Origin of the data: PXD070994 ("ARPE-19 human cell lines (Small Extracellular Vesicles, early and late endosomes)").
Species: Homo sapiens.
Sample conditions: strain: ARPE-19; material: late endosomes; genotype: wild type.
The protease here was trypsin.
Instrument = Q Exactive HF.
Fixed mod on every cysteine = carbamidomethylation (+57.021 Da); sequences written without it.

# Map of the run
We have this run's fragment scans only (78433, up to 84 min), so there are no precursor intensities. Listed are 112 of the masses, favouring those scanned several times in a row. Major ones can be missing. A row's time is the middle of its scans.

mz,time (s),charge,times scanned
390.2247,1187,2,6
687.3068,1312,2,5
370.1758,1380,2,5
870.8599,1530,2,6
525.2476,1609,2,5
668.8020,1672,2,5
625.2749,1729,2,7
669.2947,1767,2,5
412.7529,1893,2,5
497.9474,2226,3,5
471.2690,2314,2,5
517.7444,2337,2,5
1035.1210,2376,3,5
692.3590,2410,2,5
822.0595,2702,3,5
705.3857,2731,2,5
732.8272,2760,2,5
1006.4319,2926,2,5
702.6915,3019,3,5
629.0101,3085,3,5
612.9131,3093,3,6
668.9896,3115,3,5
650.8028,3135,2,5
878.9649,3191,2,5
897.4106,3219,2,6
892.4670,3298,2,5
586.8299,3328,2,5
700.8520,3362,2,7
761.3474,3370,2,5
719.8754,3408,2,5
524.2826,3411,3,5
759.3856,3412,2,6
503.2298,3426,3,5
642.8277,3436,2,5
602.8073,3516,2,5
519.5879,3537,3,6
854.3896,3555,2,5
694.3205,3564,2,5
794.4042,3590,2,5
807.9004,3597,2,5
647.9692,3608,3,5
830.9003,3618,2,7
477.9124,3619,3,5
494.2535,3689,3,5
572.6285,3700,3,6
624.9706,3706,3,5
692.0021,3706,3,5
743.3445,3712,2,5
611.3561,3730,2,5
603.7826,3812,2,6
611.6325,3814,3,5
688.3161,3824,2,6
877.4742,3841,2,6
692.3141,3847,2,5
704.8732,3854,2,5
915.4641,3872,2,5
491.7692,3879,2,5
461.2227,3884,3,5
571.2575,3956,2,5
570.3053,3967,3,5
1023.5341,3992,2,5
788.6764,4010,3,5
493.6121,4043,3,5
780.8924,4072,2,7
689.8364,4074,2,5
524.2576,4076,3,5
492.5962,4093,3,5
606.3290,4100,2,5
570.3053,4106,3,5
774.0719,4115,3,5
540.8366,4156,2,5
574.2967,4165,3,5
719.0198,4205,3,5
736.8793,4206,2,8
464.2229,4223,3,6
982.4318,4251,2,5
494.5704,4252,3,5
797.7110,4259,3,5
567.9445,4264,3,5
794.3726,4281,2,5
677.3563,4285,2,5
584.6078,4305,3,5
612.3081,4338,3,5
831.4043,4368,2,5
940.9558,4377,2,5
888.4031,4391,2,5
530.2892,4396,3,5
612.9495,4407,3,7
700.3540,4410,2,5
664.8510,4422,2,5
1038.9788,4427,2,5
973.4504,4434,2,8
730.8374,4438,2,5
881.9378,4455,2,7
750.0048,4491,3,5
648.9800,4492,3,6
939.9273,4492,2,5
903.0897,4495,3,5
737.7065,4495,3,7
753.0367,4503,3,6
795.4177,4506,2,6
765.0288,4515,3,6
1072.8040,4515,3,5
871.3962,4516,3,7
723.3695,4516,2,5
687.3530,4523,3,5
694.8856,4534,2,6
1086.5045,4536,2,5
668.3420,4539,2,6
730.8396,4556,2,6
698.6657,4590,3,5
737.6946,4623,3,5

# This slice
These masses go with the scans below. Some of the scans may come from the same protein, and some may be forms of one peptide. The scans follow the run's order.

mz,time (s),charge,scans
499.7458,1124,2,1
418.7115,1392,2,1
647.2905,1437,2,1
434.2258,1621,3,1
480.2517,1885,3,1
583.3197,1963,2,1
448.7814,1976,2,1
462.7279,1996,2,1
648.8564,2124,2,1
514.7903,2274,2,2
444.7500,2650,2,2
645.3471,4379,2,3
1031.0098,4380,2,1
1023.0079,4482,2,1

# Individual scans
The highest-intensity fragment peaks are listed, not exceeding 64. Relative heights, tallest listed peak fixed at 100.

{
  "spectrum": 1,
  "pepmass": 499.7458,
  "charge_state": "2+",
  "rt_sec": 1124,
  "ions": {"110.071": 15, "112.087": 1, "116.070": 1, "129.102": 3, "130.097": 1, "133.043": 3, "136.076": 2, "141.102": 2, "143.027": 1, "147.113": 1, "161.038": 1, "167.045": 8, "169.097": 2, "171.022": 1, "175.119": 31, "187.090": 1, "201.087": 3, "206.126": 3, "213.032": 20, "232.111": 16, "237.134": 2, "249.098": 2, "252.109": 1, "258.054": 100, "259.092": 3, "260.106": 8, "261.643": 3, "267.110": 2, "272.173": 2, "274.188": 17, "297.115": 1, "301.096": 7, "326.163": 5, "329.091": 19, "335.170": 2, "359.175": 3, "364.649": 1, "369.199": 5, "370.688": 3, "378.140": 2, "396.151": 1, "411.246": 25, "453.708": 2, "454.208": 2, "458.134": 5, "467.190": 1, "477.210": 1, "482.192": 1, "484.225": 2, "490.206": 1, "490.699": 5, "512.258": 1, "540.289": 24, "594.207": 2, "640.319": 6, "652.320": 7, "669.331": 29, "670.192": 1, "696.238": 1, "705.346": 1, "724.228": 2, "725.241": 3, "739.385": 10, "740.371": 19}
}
Explained peaks: y1 (175.119); y3 (369.199); y4 (484.225); y6 (640.319); y7 (739.385); b2 (260.106); b3 (359.175); a1 (133.043); a2 (232.111); immonium H (110.071); immonium R-NH3 (112.087)
Candidate: CVVVGN(deam)GHR
Posterior probability: 98%
Protein: CMP-N-acetylneuraminate-beta-galactosamide-alpha-2,3-sialyltransferase 4 (ST3GAL4, Q11206)

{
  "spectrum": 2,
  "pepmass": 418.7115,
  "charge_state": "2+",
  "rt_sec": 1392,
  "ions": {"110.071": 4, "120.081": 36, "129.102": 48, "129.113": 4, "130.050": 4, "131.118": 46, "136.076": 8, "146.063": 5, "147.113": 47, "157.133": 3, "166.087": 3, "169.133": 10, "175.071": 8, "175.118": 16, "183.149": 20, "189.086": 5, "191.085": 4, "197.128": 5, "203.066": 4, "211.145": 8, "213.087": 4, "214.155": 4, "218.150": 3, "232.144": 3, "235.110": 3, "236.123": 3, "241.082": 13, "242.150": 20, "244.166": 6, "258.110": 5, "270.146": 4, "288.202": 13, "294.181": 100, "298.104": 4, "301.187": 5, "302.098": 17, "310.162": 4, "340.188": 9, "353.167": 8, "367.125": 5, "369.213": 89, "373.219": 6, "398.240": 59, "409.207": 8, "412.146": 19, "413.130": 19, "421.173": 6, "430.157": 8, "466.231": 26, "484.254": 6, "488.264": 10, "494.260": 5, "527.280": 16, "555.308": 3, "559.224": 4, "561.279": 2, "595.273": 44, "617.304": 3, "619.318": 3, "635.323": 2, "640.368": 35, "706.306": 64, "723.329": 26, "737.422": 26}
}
Explained peaks: y1 (147.113); y2 (294.181); y3 (409.207); y4 (466.231); y5 (595.273); y6 (723.329); b2 (242.150); y1-H2O (129.102); y6-NH3 (706.306); y6-H2O++ (353.167); a2 (214.155); internal EGD (302.098); internal QEGD (430.157); immonium F (120.081)
Candidate: IQEGDFK
Posterior probability: 99%
Protein: Leucine-rich repeat neuronal protein 1 (LRRN1, Q6UXK5)
Another precursor seems to contribute: VPLEPGPK, 2+, precursor 418.75. Ions: b2 (197.128); y2 (244.166); y3 (301.187); y4 (398.240); y5 (527.280); y6 (640.368); y7 (737.422)

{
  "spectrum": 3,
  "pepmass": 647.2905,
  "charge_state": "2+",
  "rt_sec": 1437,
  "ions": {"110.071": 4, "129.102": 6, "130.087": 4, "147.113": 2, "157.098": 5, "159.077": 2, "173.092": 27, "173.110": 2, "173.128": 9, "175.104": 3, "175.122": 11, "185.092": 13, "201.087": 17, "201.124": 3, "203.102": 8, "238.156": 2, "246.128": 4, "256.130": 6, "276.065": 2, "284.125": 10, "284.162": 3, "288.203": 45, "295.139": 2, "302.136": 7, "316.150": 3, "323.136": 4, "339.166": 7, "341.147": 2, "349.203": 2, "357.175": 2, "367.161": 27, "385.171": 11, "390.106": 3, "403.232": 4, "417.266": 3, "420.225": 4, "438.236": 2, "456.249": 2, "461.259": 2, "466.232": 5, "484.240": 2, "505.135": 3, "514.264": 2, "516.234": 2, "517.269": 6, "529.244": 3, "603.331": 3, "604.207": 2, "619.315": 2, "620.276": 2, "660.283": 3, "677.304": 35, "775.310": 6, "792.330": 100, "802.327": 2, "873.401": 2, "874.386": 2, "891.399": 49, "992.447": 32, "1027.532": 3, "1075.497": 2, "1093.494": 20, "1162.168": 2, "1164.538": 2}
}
Explained peaks: y2 (288.203); y3 (403.232); y4 (517.269); y5 (677.304); y6 (792.330); y7 (891.399); y8 (992.447); y9 (1093.494); y10 (1164.538); b2 (201.087); b3 (302.136); y5-NH3 (660.283); y6-NH3 (775.310); b3-H2O (284.125); b4-H2O (385.171); b5-H2O (484.240); a2 (173.092); internal TV-CO (173.128); internal TT-H2O (185.092); internal TV (201.124); internal TT (203.102); internal DC (276.065); internal TVD (316.150); internal DCN (390.106); internal DCND (505.135)
Candidate: EATTVDCNDLR
Posterior probability: 99%
Protein: Leucine-rich repeat neuronal protein 1 (LRRN1, Q6UXK5)

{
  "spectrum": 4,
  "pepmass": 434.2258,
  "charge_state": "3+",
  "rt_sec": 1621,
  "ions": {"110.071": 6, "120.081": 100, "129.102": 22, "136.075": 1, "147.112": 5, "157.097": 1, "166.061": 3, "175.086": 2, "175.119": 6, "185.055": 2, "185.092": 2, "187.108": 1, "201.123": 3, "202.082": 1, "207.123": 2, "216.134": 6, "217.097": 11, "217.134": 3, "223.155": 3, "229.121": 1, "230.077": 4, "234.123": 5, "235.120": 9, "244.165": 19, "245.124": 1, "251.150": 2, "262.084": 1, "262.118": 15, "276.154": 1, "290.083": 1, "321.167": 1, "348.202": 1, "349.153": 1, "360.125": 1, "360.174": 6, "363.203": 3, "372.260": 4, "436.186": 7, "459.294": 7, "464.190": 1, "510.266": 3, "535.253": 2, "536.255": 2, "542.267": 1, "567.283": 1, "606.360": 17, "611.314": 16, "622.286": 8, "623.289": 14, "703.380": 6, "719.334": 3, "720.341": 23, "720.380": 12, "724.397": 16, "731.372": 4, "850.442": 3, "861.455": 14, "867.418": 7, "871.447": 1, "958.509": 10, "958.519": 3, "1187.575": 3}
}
Explained peaks: y1 (175.119); y4 (510.266); y5 (611.314); y6 (724.397); y7 (861.455); y8 (958.509); y10 (1187.575); b2 (229.121); a2 (201.123); immonium H (110.071); immonium Y (136.075)
Candidate: IDNPHITYTAR
Posterior probability: 99%
Protein: Leucine-rich repeat neuronal protein 1 (LRRN1, Q6UXK5)
Another precursor seems to contribute: FPSVCEK, 2+, precursor 433.71. Ions: y1 (147.112); y2 (276.154); y3 (436.186); y4 (535.253); y5 (622.286); y6 (719.334)

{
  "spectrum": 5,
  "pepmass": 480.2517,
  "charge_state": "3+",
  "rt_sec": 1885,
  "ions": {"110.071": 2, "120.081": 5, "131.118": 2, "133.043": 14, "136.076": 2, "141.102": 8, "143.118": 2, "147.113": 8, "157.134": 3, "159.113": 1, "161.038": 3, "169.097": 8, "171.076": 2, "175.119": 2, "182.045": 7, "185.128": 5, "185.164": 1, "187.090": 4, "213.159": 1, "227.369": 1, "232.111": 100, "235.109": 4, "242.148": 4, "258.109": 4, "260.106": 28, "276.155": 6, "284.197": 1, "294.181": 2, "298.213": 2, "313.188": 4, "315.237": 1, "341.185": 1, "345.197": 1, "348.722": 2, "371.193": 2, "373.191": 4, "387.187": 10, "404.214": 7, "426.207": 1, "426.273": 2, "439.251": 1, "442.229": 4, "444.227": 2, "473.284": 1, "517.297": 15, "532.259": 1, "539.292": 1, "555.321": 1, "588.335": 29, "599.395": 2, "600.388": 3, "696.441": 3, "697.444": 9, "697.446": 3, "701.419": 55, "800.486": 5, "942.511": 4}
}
Explained peaks: no assignments
Candidate: no confident match
A peptide near this m/z would explain some peaks: CVIALQEK, 2+, precursor 480.76. Ions: y1 (147.113); b2 (260.106); y2 (276.155); b3 (373.191); y3 (404.214); b4 (444.227); y4 (517.297); y5 (588.335); y6 (701.419); y7 (800.486)

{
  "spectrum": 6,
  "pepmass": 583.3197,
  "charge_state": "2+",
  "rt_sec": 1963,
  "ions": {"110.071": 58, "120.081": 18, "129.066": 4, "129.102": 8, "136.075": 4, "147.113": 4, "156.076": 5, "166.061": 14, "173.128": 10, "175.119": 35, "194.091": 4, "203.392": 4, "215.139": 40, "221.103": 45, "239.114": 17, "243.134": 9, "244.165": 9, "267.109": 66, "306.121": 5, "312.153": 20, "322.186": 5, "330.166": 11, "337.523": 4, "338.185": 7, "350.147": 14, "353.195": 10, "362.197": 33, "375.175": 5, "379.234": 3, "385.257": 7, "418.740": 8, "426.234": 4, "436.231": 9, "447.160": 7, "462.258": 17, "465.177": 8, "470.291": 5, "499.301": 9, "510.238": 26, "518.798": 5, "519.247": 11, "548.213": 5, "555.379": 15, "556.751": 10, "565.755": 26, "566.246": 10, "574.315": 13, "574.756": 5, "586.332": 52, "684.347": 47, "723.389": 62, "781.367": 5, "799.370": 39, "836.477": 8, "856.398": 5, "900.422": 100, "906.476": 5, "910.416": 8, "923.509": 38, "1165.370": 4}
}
Explained peaks: y1 (175.119); y3 (385.257); y4 (499.301); y5 (586.332); y6 (723.389); y6++ (362.197); y7 (836.477); y7++ (418.740); y8 (923.509); y8++ (462.258); y9++ (518.798); b2 (243.134); b3 (330.166); y6-H2O++ (353.195); y8-NH3 (906.476); b3-H2O (312.153); a2 (215.139); parent-H2O++ (574.315); internal SIH (338.185); immonium H (110.071)
Candidate: EISIHSNPLR
Posterior probability: 98%
Protein: Leucine-rich repeat neuronal protein 1 (LRRN1, Q6UXK5) (or a close relative)
Another precursor seems to contribute: EHTDTFNFR, 2+, precursor 583.76. Ions: b2 (267.109); y2 (322.186); y3 (436.231); y5 (684.347); y6 (799.370); y7 (900.422)

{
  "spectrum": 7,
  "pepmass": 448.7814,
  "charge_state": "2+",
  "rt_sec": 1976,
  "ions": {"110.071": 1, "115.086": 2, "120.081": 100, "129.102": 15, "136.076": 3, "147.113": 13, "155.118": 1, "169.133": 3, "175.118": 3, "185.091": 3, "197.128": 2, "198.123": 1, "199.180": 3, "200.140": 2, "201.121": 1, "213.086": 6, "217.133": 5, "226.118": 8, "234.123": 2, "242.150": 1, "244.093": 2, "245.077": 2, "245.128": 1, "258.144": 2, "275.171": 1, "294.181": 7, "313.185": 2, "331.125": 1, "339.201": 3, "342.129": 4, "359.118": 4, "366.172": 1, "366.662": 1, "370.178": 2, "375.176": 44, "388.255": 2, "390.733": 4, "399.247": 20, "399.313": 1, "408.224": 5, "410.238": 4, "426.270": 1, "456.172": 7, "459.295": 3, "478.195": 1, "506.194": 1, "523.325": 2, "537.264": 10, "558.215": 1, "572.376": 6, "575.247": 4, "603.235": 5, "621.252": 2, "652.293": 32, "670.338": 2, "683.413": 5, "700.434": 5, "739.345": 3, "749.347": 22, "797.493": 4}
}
Explained peaks: y1 (147.113); y2 (275.171); y3 (388.255); y4 (459.295); y5 (572.376); y6 (700.434); y7 (797.493); y7++ (399.247); b2 (197.128); y1-H2O (129.102); y2-NH3 (258.144); y6-NH3 (683.413); y7-NH3++ (390.733); a2 (169.133)
Candidate: VPQLALQK
Posterior probability: 99%
Protein: Leucine-rich repeat neuronal protein 1 (LRRN1, Q6UXK5)

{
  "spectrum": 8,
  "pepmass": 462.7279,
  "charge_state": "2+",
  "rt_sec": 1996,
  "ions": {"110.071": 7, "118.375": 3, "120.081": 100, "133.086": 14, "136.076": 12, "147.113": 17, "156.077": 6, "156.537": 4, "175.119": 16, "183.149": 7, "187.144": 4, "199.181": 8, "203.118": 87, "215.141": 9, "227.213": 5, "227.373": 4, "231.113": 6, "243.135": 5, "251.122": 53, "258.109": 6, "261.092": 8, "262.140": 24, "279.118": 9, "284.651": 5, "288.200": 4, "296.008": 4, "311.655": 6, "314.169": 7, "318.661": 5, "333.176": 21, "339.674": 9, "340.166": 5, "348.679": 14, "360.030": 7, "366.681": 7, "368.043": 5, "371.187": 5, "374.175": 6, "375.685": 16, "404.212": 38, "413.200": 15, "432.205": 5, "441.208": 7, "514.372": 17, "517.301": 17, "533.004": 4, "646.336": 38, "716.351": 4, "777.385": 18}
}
Explained peaks: y1 (147.113); y2 (262.140); y3 (333.176); y4 (404.212); y5 (517.301); y6 (646.336); y7 (777.385); b2 (279.118); a2 (251.122); internal EI-CO (215.141); internal EI (243.135); internal AAD (258.109); internal ME (261.092); internal EIA (314.169); internal MEI (374.175); immonium F (120.081)
Candidate: FMEIAADK
Posterior probability: 99%
Protein: CMP-N-acetylneuraminate-beta-galactosamide-alpha-2,3-sialyltransferase 4 (ST3GAL4, Q11206)

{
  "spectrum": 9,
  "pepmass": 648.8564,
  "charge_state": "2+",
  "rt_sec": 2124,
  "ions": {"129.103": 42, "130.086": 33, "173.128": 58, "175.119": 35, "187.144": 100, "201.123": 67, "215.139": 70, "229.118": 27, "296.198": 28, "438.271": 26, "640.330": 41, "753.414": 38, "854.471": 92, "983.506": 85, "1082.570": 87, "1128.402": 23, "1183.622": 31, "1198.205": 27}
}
Explained peaks: y3 (438.271); y5 (640.330); y6 (753.414); y8 (983.506); y9 (1082.570); y10 (1183.622); b2 (215.139); y1-H2O (129.103); y1-NH3 (130.086); b3-H2O (296.198); a2 (187.144); internal TV-CO (173.128); internal TV (201.123); internal VE (229.118)
Candidate: ITVETLSDKYK
Posterior probability: 99%
Protein: Leucine-rich repeat neuronal protein 1 (LRRN1, Q6UXK5)

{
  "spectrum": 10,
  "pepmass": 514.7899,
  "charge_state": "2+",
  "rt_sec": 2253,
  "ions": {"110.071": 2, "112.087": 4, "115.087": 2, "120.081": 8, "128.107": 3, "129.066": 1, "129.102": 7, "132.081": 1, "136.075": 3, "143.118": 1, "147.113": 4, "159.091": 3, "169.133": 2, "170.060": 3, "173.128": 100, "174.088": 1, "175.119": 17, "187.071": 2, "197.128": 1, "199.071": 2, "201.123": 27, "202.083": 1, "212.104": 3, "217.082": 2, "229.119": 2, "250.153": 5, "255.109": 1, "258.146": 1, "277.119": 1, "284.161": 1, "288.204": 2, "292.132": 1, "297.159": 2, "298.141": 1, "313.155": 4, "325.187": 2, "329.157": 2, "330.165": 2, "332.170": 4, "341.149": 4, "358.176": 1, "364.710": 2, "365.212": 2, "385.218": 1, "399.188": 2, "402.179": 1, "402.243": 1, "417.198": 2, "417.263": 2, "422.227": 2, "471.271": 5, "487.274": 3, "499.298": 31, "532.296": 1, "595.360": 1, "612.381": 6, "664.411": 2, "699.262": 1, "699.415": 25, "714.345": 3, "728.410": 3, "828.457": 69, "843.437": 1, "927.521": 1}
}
Explained peaks: y1 (175.119); y2 (288.204); y3 (402.243); y4 (499.298); y4++ (250.153); y5 (612.381); y6 (699.415); y7 (828.457); y8 (927.521); b2 (201.123); b3 (330.165); b4 (417.198); y3-NH3 (385.218); y5-NH3 (595.360); b4-H2O (399.188); a2 (173.128); internal ES-H2O (199.071); internal PN (212.104); internal ES (217.082); internal VE (229.119); internal LPN (325.187); immonium R-NH3 (112.087)
Candidate: TVESLPNLR
Posterior probability: 99%
Protein: Leucine-rich repeat neuronal protein 1 (LRRN1, Q6UXK5)

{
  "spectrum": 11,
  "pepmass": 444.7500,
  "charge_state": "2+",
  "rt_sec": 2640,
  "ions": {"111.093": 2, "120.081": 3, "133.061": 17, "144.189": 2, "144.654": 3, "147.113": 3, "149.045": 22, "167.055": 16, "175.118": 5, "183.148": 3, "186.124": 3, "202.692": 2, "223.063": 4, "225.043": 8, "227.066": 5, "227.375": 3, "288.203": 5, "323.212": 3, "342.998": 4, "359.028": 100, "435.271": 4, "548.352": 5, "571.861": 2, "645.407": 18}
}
Explained peaks: y1 (175.118); y2 (288.203); y3 (435.271); y4 (548.352); y5 (645.407); b2-NH3 (227.066); immonium F (120.081)
Candidate: DQPIFLR
Posterior probability: 99%
Protein: CMP-N-acetylneuraminate-beta-galactosamide-alpha-2,3-sialyltransferase 4 (ST3GAL4, Q11206)

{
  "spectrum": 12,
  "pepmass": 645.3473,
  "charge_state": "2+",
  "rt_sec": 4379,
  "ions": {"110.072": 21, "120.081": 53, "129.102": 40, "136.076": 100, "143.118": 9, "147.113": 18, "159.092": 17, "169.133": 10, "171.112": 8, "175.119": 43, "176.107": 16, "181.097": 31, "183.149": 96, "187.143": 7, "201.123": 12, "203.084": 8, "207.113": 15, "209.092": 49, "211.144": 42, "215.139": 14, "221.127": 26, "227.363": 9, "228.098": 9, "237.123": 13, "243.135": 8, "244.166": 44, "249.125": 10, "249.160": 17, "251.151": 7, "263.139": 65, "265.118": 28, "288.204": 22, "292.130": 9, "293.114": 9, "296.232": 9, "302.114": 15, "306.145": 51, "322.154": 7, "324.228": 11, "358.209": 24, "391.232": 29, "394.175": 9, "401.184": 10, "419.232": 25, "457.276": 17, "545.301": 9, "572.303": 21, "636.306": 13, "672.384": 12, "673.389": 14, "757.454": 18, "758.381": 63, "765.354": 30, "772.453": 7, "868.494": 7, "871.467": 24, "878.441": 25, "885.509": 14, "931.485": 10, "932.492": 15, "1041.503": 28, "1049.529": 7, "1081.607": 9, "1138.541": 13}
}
Explained peaks: y1 (147.113); y2 (244.166); y3 (358.209); y4 (457.276); y5 (572.303); y6 (758.381); y7 (871.467); y9 (1081.607); b2 (209.092); b3 (306.145); b4 (419.232); b8 (932.492); y1-H2O (129.102); a2 (181.097); a4 (391.232); internal PLI (324.228); internal WDV (401.184); immonium W (159.092)
Candidate: (pyro)-QPPLIWDVNPK
Posterior probability: 99%
Protein: CMP-N-acetylneuraminate-beta-galactosamide-alpha-2,3-sialyltransferase 4 (ST3GAL4, Q11206)

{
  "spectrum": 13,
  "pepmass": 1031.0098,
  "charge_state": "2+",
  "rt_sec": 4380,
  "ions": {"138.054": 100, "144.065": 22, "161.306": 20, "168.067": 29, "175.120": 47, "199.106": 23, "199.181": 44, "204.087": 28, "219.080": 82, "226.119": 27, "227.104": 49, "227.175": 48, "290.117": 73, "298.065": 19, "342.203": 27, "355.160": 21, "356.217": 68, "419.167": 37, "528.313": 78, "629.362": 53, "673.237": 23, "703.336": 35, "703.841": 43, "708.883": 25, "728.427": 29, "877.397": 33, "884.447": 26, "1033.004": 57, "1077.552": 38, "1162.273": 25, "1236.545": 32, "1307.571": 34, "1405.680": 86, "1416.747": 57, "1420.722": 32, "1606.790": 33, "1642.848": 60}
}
Explained peaks: y5 (528.313); y6 (629.362); y7 (728.427); y12 (1416.747); y12++ (708.883); y14 (1642.848); b2 (219.080); b3 (290.117); b4 (419.167); b3-CH4SO (226.119); b4-CH4SO (355.160)
Candidate: AM(ox)AEPEPEIYWVTPIGNK
Posterior probability: 90%
Protein: Leucine-rich repeat neuronal protein 1 (LRRN1, Q6UXK5)

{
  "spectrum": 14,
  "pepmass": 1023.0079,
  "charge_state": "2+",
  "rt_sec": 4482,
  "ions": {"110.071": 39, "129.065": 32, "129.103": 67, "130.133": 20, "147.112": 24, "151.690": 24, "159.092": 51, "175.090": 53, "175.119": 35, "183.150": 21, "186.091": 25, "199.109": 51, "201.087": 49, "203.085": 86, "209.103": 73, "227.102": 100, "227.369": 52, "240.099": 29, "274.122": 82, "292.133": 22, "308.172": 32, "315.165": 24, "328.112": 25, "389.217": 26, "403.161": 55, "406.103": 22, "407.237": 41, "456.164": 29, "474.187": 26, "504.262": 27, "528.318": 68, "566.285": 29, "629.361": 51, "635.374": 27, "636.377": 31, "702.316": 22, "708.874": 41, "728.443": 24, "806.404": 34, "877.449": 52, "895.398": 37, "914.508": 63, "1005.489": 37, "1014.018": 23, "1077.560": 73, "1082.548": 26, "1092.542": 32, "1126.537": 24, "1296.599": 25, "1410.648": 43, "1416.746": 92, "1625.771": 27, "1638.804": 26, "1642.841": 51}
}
Compared with scan 13, the neutral mass is about 16.00 Da lighter. The peaks in common include that scan's y5, y6, y7, y12, y12++ and y14. Shifted by that mass: that scan's b4 to 403.161.
Explained peaks: y1 (147.112); y5 (528.318); y6 (629.361); y7 (728.443); y8 (914.508); y9 (1077.560); y12 (1416.746); y12++ (708.874); y14 (1642.841); b2 (203.085); b3 (274.122); b4 (403.161); y1-H2O (129.103); y15-H2O++ (877.449); a2 (175.090); parent-H2O++ (1014.018); internal TP (199.109); internal AE (201.087); internal EP (227.102); immonium W (159.092)
Candidate: AMAEPEPEIYWVTPIGNK
Posterior probability: 99%
Protein: Leucine-rich repeat neuronal protein 1 (LRRN1, Q6UXK5)

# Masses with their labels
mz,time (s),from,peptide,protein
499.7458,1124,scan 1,CVVVGN(deam)GHR,ST3GAL4
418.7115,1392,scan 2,IQEGDFK,LRRN1
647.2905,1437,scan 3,EATTVDCNDLR,LRRN1
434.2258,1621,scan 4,IDNPHITYTAR,LRRN1
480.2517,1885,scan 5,unlabelled,-
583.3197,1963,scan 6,EISIHSNPLR,LRRN1 (or a close relative)
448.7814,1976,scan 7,VPQLALQK,LRRN1
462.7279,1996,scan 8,FMEIAADK,ST3GAL4
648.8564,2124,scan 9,ITVETLSDKYK,LRRN1
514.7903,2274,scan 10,TVESLPNLR,LRRN1
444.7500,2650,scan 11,DQPIFLR,ST3GAL4
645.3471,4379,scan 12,(pyro)-QPPLIWDVNPK,ST3GAL4
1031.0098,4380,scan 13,AM(ox)AEPEPEIYWVTPIGNK,LRRN1
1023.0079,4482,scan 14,AMAEPEPEIYWVTPIGNK,LRRN1

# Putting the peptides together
- Scans 1, 8, 11 and 12: 4 peptides of CMP-N-acetylneuraminate-beta-galactosamide-alpha-2,3-sialyltransferase 4 (ST3GAL4, Q11206). These scans cover residues 65-71, 120-128, 217-227 and 236-243 of its 333 residues.
- Scans 2, 3, 4, 6, 7, 9, 10, 13 and 14: 8 peptides of Leucine-rich repeat neuronal protein 1 (LRRN1, Q6UXK5). These scans cover residues 52-62, 254-261, 278-284, 356-374, 449-477 and 563-573 of its 716 residues. 1 of the peptides could also come from a close relative.